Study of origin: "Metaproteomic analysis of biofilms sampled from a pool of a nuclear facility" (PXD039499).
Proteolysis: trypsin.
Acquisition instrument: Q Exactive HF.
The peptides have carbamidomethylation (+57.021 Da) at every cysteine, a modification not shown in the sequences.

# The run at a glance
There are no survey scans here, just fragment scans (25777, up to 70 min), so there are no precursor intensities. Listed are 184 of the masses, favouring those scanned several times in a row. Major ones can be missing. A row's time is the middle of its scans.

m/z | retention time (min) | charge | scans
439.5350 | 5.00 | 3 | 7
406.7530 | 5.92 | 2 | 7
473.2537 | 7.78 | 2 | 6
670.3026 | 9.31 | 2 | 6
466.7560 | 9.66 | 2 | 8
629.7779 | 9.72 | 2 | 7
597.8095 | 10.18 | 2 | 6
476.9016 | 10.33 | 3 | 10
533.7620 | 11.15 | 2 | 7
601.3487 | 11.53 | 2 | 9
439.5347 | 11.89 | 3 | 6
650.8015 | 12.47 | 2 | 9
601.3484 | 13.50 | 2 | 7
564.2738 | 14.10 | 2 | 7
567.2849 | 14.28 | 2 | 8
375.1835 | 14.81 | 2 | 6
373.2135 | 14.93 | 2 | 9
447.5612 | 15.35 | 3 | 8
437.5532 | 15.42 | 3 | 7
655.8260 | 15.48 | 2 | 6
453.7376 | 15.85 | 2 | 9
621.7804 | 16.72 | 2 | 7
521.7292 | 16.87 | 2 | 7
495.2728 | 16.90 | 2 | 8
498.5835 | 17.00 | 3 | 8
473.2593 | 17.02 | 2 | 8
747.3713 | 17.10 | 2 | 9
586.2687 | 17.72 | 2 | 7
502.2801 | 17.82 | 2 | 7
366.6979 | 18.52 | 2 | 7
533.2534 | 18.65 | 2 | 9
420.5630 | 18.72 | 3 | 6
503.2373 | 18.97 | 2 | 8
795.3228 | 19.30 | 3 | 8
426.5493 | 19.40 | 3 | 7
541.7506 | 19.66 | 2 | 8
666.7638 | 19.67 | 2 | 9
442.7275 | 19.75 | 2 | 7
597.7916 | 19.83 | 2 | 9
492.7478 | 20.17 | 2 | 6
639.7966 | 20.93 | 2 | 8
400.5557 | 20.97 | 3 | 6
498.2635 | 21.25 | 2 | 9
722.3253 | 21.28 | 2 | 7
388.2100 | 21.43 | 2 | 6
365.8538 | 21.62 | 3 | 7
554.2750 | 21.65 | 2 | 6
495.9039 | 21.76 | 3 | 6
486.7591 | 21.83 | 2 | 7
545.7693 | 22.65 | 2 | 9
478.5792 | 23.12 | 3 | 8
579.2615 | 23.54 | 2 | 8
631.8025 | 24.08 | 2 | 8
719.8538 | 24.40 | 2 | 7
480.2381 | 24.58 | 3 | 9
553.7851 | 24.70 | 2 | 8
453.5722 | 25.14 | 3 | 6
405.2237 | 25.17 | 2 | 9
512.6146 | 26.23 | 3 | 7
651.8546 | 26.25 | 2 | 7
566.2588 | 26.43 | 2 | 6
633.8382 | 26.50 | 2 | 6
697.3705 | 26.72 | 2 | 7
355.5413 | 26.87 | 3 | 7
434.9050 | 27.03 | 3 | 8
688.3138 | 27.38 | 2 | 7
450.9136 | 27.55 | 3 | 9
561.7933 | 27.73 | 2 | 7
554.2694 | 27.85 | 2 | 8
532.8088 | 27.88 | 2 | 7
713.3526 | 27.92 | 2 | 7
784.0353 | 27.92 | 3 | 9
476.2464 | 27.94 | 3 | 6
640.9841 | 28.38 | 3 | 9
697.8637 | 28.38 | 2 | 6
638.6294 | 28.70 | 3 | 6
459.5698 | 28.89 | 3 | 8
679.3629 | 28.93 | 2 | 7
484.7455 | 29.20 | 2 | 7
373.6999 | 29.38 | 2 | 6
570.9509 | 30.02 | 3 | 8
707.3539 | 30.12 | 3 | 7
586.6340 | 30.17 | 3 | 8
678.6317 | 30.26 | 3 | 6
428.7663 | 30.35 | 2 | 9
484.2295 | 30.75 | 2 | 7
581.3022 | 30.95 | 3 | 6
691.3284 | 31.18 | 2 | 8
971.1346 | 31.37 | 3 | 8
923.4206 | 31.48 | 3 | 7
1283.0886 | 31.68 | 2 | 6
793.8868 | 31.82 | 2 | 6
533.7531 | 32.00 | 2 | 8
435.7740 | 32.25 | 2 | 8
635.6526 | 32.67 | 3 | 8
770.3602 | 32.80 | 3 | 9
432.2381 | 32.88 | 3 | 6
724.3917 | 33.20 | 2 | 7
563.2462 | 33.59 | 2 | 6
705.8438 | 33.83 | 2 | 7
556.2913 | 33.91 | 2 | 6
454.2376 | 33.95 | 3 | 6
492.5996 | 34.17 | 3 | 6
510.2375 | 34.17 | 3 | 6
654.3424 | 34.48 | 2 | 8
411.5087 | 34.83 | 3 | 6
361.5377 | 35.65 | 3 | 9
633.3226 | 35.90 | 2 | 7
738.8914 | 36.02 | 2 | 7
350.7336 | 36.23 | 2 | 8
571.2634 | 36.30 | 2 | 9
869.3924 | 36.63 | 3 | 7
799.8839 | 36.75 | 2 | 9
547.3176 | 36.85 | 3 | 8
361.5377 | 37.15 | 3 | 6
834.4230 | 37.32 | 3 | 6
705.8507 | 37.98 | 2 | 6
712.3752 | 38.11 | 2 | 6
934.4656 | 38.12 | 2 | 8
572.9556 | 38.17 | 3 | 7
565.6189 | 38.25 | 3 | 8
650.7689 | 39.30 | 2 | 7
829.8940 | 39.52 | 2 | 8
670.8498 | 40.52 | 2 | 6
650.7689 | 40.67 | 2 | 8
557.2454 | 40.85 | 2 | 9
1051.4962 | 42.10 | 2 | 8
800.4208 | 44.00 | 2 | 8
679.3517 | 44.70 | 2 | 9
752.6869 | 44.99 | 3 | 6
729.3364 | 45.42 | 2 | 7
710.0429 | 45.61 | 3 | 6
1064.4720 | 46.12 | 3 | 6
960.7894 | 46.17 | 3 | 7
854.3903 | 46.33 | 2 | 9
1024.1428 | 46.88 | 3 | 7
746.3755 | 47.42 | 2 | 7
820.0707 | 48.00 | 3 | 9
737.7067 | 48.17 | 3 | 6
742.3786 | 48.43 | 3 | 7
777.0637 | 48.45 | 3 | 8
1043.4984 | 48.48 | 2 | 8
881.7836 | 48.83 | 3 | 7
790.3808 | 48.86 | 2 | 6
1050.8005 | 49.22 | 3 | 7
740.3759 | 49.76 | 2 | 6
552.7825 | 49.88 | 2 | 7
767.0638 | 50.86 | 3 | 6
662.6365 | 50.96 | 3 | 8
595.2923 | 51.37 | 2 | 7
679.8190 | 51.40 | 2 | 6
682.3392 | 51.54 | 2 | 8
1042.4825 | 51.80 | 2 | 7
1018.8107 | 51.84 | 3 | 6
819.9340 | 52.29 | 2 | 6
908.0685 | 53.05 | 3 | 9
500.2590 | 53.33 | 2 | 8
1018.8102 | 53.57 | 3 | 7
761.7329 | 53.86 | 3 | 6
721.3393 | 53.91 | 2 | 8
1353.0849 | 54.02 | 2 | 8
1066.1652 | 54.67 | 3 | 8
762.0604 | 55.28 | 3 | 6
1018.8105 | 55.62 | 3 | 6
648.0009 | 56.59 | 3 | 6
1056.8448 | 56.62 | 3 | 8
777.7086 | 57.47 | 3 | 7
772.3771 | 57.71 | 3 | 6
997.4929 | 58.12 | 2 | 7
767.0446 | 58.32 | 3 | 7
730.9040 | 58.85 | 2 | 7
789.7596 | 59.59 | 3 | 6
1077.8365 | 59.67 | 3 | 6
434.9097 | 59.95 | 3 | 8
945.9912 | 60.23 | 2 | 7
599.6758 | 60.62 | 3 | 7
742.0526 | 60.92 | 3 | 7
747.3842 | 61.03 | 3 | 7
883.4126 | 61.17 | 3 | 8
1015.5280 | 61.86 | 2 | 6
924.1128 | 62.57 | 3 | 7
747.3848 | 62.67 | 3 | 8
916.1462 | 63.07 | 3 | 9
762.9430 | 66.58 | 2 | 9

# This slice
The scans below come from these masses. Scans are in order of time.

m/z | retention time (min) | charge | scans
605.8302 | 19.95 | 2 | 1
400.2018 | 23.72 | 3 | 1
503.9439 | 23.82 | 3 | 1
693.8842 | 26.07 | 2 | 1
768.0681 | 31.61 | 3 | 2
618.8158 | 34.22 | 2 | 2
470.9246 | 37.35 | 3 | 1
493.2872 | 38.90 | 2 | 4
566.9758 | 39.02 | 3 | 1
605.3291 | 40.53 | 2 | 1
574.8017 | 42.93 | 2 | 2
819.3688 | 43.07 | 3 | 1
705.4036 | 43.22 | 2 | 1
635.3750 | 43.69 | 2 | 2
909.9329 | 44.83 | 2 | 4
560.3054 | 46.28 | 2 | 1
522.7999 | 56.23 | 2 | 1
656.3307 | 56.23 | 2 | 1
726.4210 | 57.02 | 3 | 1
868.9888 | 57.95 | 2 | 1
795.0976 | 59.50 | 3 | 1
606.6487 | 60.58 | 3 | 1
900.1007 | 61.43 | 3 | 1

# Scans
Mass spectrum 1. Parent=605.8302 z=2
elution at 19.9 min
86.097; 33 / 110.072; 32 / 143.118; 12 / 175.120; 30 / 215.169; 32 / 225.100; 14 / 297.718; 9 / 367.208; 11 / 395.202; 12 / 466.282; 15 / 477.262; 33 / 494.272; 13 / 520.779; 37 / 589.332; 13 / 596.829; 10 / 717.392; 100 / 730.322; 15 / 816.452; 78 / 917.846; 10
Rank 1: GLSHVQSVVER
Certainty: very strong
Fragment ions: 175.120: y1 | 589.332: y5 | 717.392: y6 | 816.452: y7 | 477.262: y8++ | 520.779: y9++ | 395.202: b4 | 494.272: b5 | 143.118: a2 | 367.208: a4 | 596.829: precursor-H2O++ | 225.100: int. SH | 86.097: imm L/I | 110.072: imm H

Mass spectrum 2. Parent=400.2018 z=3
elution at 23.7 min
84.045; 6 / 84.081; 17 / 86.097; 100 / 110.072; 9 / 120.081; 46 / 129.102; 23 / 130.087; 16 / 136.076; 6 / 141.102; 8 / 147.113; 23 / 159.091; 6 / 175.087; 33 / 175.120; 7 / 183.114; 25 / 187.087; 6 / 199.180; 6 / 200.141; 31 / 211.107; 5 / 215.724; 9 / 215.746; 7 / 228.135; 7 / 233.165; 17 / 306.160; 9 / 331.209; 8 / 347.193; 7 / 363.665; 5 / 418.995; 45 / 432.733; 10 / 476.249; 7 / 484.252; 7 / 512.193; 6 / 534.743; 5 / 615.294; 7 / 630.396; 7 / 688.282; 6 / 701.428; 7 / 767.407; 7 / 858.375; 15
Rank 1: LNLDQMHAEK
Certainty: very strong
Fragment ions: 147.113: y1 | 347.193: y3 | 484.252: y4 | 615.294: y5 | 858.375: y7 | 228.135: b2 | 129.102: y1-H2O | 130.087: y1-NH3 | 363.665: y6-NH3++ | 534.743: y9-NH3++ | 211.107: b2-NH3 | 200.141: a2 | 512.193: int. DQMH | 84.045: imm E-H2O | 84.081: imm K-NH3 | 86.097: imm L/I | 110.072: imm H

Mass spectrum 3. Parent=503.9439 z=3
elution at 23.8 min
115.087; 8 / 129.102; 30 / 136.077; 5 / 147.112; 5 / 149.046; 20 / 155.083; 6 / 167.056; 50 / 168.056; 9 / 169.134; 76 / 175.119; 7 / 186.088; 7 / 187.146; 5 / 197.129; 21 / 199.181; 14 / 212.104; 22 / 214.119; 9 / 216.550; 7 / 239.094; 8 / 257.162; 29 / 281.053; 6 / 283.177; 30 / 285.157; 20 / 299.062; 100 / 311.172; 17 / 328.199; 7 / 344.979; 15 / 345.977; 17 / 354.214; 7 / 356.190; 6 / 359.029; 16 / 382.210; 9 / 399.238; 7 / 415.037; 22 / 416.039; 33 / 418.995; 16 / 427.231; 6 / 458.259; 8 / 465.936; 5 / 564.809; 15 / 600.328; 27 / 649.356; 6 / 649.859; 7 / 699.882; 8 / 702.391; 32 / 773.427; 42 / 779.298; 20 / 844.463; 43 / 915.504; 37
Rank 1: GGPVAGGVAAAGDRLNK
Certainty: very strong
Fragment ions: 147.112: y1 | 702.391: y6 | 773.427: y7 | 844.463: y8 | 915.504: y9 | 458.259: y9++ | 564.809: y12++ | 600.328: y13++ | 649.859: y14++ | 212.104: b3 | 311.172: b4 | 382.210: b5 | 129.102: y1-H2O | 257.162: y4-NH3++ | 283.177: a4 | 354.214: a5 | 186.088: int. AGG | 214.119: int. GGV | 285.157: int. VAGG

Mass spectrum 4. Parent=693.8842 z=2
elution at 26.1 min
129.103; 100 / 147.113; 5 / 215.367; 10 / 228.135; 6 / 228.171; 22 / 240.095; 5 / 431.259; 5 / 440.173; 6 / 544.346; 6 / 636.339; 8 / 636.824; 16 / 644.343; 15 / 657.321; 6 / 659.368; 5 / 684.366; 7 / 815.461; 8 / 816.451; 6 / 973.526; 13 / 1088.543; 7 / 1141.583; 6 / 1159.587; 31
Rank 1: VKADGTGVDLANVK
Certainty: very strong
Fragment ions: 147.113: y1 | 431.259: y4 | 544.346: y5 | 659.368: y6 | 815.461: y8 | 973.526: y10 | 1088.543: y11 | 1159.587: y12 | 644.343: y13++ | 228.171: b2 | 1141.583: b12 | 129.103: y1-H2O

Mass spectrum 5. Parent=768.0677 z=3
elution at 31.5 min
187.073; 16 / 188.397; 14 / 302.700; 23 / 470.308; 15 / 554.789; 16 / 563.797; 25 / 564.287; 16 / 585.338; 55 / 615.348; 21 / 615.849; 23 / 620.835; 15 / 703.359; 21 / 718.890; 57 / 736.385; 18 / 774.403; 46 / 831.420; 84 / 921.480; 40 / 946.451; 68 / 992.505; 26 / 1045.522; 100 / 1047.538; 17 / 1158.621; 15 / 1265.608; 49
Rank 1: RVTIDKDNTTIVDGAGEADAIK
Certainty: strong
Fragment ions: 703.359: y7 | 774.403: y8 | 831.420: y9 | 946.451: y10 | 1045.522: y11 | 1158.621: y12 | 470.308: b4 | 585.338: b5 | 736.385: b13++ | 563.797: b10-H2O++ | 564.287: b10-NH3++ | 620.835: b11-NH3++ | 187.073: int. GE

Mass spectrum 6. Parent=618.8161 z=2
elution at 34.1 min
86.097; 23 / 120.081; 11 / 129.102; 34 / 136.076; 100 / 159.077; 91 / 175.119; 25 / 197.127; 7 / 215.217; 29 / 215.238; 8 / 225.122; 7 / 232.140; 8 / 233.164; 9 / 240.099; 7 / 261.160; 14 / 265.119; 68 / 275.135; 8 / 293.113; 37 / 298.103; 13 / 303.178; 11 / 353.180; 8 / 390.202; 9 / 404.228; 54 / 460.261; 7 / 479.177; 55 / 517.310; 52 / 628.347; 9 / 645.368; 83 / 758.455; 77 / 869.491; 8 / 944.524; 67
Rank 1: no reliable match

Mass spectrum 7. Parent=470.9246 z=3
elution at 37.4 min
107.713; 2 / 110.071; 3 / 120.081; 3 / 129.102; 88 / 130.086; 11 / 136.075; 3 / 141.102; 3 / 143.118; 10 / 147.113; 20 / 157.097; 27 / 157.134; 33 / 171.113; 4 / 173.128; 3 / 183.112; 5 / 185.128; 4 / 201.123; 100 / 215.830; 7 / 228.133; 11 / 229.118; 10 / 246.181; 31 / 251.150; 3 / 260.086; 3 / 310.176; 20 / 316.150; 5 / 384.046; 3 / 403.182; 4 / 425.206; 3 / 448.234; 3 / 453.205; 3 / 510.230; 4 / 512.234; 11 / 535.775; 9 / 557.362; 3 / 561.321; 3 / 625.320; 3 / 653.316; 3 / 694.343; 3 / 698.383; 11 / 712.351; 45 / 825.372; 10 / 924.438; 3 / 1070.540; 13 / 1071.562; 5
Rank 1: GLAVGDSIHISDVK
Certainty: very strong
Fragment ions: 147.113: y1 | 246.181: y2 | 448.234: y4 | 561.321: y5 | 698.383: y6 | 1070.540: y10 | 535.775: y10++ | 171.113: b2 | 129.102: y1-H2O | 130.086: y1-NH3 | 143.118: a2 | 228.133: int. AVG | 260.086: int. GDS | 316.150: int. DSI | 453.205: int. DSIH | 110.071: imm H

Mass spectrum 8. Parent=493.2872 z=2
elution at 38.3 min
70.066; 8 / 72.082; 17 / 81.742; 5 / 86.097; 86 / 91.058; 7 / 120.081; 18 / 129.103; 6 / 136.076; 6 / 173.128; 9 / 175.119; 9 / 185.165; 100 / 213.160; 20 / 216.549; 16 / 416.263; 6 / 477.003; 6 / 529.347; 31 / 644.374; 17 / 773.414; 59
Rank 1: LVEDLIQR
Certainty: very strong
Fragment ions: 175.119: y1 | 416.263: y3 | 529.347: y4 | 644.374: y5 | 773.414: y6 | 213.160: b2 | 185.165: a2 | 72.082: imm V | 86.097: imm L/I

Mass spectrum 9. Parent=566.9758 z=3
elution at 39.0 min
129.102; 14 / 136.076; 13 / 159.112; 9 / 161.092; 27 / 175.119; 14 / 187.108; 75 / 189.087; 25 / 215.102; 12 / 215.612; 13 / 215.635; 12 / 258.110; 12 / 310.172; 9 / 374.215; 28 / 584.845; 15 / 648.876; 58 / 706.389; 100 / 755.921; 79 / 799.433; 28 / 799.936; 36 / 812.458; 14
Rank 1: TSVDQTVRPLLDQAR
Certainty: very strong
Fragment ions: 175.119: y1 | 374.215: y3 | 812.458: y7 | 584.845: y10++ | 648.876: y11++ | 706.389: y12++ | 755.921: y13++ | 799.433: y14++ | 189.087: b2 | 161.092: a2 | 159.112: int. SV-CO | 187.108: int. SV | 215.102: int. VD | 799.936: y14++ isotope

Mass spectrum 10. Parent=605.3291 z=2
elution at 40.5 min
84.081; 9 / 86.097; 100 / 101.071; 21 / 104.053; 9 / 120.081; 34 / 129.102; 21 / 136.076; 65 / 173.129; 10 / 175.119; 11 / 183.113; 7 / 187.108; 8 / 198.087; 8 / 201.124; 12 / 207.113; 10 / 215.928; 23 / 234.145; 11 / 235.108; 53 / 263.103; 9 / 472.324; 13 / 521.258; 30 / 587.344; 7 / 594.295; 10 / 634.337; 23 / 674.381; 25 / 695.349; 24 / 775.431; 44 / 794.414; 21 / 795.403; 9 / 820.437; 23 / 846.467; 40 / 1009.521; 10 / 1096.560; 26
Rank 1: ISYATSDALLR
Certainty: very strong
Fragment ions: 175.119: y1 | 472.324: y4 | 587.344: y5 | 674.381: y6 | 775.431: y7 | 846.467: y8 | 1009.521: y9 | 1096.560: y10 | 201.124: b2 | 183.113: b2-H2O | 173.129: a2 | 207.113: int. YA-CO | 235.108: int. YA | 86.097: imm L/I | 136.076: imm Y

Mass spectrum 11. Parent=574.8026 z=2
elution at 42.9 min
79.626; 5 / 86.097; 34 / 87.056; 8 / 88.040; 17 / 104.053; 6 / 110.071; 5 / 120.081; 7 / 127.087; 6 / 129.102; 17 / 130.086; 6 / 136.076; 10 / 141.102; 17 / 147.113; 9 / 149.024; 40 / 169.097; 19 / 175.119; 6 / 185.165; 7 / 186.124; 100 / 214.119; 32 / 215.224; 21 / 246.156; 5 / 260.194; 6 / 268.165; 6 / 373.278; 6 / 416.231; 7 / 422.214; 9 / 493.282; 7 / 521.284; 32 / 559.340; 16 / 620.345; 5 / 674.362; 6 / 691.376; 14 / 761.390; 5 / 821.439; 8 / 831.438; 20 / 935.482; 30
Rank 1: NVNFDGEILK
Certainty: very strong
Fragment ions: 147.113: y1 | 260.194: y2 | 373.278: y3 | 559.340: y5 | 674.362: y6 | 821.439: y7 | 935.482: y8 | 214.119: b2 | 129.102: y1-H2O | 130.086: y1-NH3 | 87.056: a1 | 186.124: a2 | 86.097: imm L/I | 88.040: imm D | 120.081: imm F

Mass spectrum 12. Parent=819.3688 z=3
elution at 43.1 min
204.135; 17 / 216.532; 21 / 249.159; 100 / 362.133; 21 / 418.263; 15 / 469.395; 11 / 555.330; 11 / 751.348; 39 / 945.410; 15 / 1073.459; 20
Rank 1: IYDTYIDEEQLQDCDHTIGK
Certainty: strong
Fragment ions: 204.135: y2 | 418.263: y4 | 555.330: y5 | 945.410: y8 | 1073.459: y9 | 249.159: a2

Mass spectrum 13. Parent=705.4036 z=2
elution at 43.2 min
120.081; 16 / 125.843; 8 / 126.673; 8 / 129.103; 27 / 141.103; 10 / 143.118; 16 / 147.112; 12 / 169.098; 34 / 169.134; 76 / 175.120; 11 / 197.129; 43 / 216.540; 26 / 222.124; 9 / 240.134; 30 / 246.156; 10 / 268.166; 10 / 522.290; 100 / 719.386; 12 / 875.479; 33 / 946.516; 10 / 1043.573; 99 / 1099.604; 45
Rank 1: AVPVPAGVTATIADK
Certainty: strong
Fragment ions: 147.112: y1 | 719.386: y7 | 875.479: y9 | 946.516: y10 | 1043.573: y11 | 522.290: y11++ | 268.166: b3 | 129.103: y1-H2O | 143.118: a2 | 141.103: int. PA-CO | 169.098: int. PA | 169.134: int. VP-CO | 197.129: int. VP

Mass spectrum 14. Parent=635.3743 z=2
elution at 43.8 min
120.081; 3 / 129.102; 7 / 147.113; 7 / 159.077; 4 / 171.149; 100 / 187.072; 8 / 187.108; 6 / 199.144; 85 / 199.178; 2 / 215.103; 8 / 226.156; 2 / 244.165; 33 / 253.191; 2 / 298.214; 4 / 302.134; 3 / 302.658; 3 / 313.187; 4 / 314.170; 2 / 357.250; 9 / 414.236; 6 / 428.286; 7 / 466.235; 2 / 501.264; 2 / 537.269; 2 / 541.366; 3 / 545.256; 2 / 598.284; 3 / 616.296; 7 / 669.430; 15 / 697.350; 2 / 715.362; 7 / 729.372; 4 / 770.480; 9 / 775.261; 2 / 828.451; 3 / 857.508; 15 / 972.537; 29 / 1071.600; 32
Rank 1: VVVDSTGALALPK
Certainty: very strong
Fragment ions: 147.113: y1 | 244.165: y2 | 357.250: y3 | 428.286: y4 | 541.366: y5 | 669.430: y7 | 770.480: y8 | 857.508: y9 | 972.537: y10 | 1071.600: y11 | 199.144: b2 | 298.214: b3 | 729.372: b8 | 129.102: y1-H2O | 226.156: y2-H2O | 171.149: a2 | 159.077: int. TG | 187.108: int. VD-CO | 215.103: int. VD | 302.134: int. VDS | 313.187: int. GALA | 314.170: int. VVD

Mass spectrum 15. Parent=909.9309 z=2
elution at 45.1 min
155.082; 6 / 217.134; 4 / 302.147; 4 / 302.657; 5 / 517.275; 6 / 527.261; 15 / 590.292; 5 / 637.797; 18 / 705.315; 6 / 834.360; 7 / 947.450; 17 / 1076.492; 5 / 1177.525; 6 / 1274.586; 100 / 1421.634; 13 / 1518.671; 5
Rank 1: VGSGPFPTELEDETGQR
Certainty: very strong
Fragment ions: 590.292: y5 | 705.315: y6 | 834.360: y7 | 947.450: y8 | 1076.492: y9 | 1177.525: y10 | 1274.586: y11 | 637.797: y11++ | 1421.634: y12 | 527.261: b6-H2O | 155.082: int. GP

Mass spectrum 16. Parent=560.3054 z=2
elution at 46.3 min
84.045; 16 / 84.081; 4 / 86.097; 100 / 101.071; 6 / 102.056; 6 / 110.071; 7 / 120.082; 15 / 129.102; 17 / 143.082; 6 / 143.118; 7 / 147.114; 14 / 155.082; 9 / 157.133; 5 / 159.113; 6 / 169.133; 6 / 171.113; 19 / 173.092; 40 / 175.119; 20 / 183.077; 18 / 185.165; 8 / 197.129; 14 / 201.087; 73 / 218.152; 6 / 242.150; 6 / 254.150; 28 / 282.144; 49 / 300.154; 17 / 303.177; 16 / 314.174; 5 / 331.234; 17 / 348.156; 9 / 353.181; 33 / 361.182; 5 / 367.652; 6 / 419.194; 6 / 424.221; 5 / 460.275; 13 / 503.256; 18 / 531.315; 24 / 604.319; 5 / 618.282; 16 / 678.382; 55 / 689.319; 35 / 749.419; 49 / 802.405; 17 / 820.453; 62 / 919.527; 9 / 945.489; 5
Rank 1: unidentified

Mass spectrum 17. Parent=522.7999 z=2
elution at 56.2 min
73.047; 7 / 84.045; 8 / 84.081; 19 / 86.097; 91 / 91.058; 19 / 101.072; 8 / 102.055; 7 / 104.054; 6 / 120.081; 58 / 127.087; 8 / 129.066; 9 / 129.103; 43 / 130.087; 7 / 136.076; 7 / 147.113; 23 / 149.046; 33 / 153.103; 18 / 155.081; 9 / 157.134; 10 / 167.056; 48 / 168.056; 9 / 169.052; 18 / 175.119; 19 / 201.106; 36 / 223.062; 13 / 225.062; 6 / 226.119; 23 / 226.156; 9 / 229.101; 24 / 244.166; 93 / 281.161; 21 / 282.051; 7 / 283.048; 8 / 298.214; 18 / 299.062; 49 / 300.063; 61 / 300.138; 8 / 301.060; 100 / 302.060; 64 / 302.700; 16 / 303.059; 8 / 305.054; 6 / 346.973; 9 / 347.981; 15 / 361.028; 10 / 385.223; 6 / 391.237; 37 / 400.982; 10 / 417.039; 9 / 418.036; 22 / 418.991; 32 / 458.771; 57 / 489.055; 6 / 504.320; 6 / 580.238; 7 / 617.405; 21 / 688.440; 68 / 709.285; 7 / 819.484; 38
Rank 1: AGPMALLFPK
Certainty: very strong
Fragment ions: 147.113: y1 | 244.166: y2 | 391.237: y3 | 504.320: y4 | 617.405: y5 | 688.440: y6 | 819.484: y7 | 458.771: y8++ | 129.066: b2 | 226.119: b3 | 129.103: y1-H2O | 130.087: y1-NH3 | 226.156: y2-H2O | 101.072: a2 | 298.214: int. ALL | 300.138: int. PMA | 84.081: imm K-NH3 | 86.097: imm L/I | 104.054: imm M | 120.081: imm F

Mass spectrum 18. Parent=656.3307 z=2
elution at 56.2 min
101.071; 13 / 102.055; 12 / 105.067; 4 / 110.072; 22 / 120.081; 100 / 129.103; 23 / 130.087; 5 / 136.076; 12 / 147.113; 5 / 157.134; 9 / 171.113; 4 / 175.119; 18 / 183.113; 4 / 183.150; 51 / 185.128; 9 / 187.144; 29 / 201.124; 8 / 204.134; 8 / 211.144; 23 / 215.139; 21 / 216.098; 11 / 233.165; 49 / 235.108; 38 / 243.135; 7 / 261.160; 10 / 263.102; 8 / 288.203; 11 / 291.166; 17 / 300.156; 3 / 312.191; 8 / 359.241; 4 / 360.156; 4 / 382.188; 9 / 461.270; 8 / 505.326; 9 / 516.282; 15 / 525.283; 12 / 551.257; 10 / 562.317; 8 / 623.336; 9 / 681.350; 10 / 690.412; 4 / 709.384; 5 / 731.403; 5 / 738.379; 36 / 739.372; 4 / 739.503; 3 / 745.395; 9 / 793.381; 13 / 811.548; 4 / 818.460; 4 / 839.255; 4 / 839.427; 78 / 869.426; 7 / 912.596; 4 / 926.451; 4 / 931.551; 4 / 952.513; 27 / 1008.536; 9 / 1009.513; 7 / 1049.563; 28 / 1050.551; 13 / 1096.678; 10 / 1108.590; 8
Rank 1: DFPLTGYTELR
Certainty: very strong
Fragment ions: 175.119: y1 | 288.203: y2 | 681.350: y5 | 738.379: y6 | 839.427: y7 | 952.513: y8 | 1049.563: y9 | 525.283: y9++ | 263.102: b2 | 360.156: b3 | 516.282: y9-H2O++ | 235.108: a2 | 183.150: int. PL-CO | 187.144: int. LT-CO | 211.144: int. PL | 215.139: int. LT | 243.135: int. EL | 312.191: int. PLT | 102.055: imm E | 120.081: imm F | 136.076: imm Y
Further peaks fit a co-eluting peptide: FLSQPFHVAEVFTGISGK (3+), giving 147.113: y1 | 204.134: y2 | 261.160: b2 | 291.166: y3 | 461.270: y5 | 562.317: y6 | 709.384: y7 | 1008.536: y10

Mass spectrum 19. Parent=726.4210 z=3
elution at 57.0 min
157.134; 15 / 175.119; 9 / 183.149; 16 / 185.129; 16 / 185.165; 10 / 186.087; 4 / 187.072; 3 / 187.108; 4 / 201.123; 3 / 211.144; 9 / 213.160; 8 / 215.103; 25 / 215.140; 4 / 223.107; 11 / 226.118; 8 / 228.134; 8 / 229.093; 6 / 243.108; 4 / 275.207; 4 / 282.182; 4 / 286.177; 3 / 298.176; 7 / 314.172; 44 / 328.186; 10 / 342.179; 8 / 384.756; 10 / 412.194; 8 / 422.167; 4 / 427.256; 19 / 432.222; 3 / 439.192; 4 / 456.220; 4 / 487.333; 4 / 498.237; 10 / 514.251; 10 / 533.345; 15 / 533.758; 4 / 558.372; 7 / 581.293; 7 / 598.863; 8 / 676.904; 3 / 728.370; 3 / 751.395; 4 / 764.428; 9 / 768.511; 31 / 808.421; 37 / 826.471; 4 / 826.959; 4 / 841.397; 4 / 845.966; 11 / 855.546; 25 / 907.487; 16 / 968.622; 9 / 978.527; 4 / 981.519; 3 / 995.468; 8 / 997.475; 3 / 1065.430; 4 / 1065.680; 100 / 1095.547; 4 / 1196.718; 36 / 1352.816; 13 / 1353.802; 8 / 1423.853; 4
Rank 1: VDVLVNNAGVMPLSPLAALKR
Certainty: very strong
Fragment ions: 175.119: y1 | 487.333: y4 | 558.372: y5 | 768.511: y7 | 384.756: y7++ | 855.546: y8 | 968.622: y9 | 1065.680: y10 | 533.345: y10++ | 1196.718: y11 | 598.863: y11++ | 1352.816: y13 | 676.904: y13++ | 1423.853: y14 | 826.471: y16++ | 215.103: b2 | 314.172: b3 | 427.256: b4 | 808.421: b8-NH3 | 1095.547: b11-NH3 | 187.108: a2 | 286.177: a3 | 157.134: int. LA-CO | 183.149: int. PL-CO | 185.129: int. LA | 185.165: int. VL-CO | 186.087: int. NA | 201.123: int. LS | 211.144: int. PL | 213.160: int. VL | 228.134: int. AGV | 229.093: int. NN | 243.108: int. NAG | 282.182: int. PLA | 298.176: int. PLS | 328.186: int. DVL | 342.179: int. NAGV

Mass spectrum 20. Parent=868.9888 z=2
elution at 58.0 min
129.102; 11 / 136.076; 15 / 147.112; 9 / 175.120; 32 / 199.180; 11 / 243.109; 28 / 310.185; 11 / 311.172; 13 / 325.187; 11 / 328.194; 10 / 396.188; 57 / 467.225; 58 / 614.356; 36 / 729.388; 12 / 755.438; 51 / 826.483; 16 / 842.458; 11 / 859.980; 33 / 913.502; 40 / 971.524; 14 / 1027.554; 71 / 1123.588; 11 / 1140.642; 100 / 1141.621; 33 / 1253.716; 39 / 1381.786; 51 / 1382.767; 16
Rank 1: QGGIGAILNSAPQLLER
Certainty: very strong
Fragment ions: 175.120: y1 | 755.438: y6 | 826.483: y7 | 913.502: y8 | 1027.554: y9 | 1140.642: y10 | 1253.716: y11 | 1381.786: y13 | 243.109: b3 | 396.188: b5-NH3 | 467.225: b6-NH3 | 859.980: precursor-H2O++

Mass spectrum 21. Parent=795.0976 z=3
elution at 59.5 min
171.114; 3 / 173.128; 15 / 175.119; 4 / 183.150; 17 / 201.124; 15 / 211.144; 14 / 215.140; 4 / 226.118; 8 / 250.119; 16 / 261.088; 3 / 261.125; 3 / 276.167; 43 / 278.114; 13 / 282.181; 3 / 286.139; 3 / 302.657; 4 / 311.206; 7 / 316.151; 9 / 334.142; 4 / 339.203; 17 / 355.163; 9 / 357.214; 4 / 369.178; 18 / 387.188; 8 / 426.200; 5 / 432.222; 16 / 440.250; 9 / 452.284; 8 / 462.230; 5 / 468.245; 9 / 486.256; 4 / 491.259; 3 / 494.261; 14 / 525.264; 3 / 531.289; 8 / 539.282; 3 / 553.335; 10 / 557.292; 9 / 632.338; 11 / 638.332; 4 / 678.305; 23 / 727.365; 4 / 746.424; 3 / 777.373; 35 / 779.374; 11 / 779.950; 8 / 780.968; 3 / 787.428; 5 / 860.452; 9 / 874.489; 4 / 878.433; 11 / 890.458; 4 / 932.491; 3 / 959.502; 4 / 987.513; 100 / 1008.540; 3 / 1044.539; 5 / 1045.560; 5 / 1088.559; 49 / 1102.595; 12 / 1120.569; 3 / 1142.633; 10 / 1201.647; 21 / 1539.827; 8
Rank 1: ADISVAVSTPAGLITPIVSEADTR
Certainty: very strong
Fragment ions: 175.119: y1 | 276.167: y2 | 462.230: y4 | 678.305: y6 | 777.373: y7 | 890.458: y8 | 987.513: y9 | 494.261: y9++ | 1088.559: y10 | 1201.647: y11 | 1539.827: y15 | 387.188: b4 | 486.256: b5 | 557.292: b6 | 369.178: b4-H2O | 468.245: b5-H2O | 539.282: b6-H2O | 171.114: int. VA | 173.128: int. IS-CO | 183.150: int. PI-CO | 201.124: int. IS | 211.144: int. PI | 215.140: int. IT | 226.118: int. PAG | 286.139: int. STP | 316.151: int. DIS | 339.203: int. PAGL | 357.214: int. SVAV | 452.284: int. PAGLI | 553.335: int. PAGLIT

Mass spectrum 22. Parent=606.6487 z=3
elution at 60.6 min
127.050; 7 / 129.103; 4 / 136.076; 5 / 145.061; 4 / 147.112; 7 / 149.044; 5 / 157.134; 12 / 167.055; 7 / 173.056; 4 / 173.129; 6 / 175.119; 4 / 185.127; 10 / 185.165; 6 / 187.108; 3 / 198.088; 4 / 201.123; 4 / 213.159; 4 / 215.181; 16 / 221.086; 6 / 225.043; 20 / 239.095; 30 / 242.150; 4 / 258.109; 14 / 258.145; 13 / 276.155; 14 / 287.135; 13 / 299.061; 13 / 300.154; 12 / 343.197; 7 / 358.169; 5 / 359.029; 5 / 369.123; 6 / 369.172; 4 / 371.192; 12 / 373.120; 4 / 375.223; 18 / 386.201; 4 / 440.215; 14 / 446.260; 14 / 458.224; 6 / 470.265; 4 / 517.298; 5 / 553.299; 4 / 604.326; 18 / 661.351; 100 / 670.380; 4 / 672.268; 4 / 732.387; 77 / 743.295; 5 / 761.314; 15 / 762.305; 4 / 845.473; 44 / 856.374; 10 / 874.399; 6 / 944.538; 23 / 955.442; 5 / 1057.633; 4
Rank 1: GDMSLADAIVLAGSAAVEK
Certainty: very strong
Fragment ions: 147.112: y1 | 276.155: y2 | 375.223: y3 | 446.260: y4 | 517.298: y5 | 604.326: y6 | 661.351: y7 | 732.387: y8 | 845.473: y9 | 944.538: y10 | 1057.633: y11 | 173.056: b2 | 761.314: b8 | 874.399: b9 | 129.103: y1-H2O | 258.145: y2-H2O | 373.120: b4-H2O | 672.268: b7-H2O | 743.295: b8-H2O | 145.061: a2 | 157.134: int. LA-CO | 173.129: int. SL-CO | 185.127: int. LA | 185.165: int. IV-CO | 201.123: int. SL | 213.159: int. IV | 242.150: int. LAG | 258.109: int. ADA | 287.135: int. AGSA | 300.154: int. LAD | 371.192: int. LADA

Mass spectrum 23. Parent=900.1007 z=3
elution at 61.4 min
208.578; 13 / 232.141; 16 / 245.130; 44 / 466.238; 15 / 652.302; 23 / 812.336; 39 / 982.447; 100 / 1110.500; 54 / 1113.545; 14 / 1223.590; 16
Rank 1: IMAPFIGDSLTAEELQGLCDAAYGR
Certainty: strong
Fragment ions: 232.141: y2 | 466.238: y4 | 652.302: y6 | 812.336: y7 | 982.447: y9 | 1110.500: y10 | 1223.590: y11 | 245.130: b2

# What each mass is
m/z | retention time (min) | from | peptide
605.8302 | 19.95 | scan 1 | GLSHVQSVVER
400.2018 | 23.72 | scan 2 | LNLDQMHAEK
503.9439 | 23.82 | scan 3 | GGPVAGGVAAAGDRLNK
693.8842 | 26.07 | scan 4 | VKADGTGVDLANVK
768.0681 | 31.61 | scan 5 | RVTIDKDNTTIVDGAGEADAIK
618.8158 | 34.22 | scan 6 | not assigned
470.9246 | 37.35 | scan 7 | GLAVGDSIHISDVK
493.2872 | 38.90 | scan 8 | LVEDLIQR
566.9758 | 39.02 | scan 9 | TSVDQTVRPLLDQAR
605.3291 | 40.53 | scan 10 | ISYATSDALLR
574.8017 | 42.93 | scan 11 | NVNFDGEILK
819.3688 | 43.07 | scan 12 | IYDTYIDEEQLQDCDHTIGK
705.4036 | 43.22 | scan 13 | AVPVPAGVTATIADK
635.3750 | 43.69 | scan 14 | VVVDSTGALALPK
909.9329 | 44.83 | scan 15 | VGSGPFPTELEDETGQR
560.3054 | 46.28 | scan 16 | not assigned
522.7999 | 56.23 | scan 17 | AGPMALLFPK
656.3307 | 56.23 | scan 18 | DFPLTGYTELR
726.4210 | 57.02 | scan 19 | VDVLVNNAGVMPLSPLAALKR
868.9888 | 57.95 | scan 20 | QGGIGAILNSAPQLLER
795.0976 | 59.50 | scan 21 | ADISVAVSTPAGLITPIVSEADTR
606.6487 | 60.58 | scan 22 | GDMSLADAIVLAGSAAVEK
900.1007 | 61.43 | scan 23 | IMAPFIGDSLTAEELQGLCDAAYGR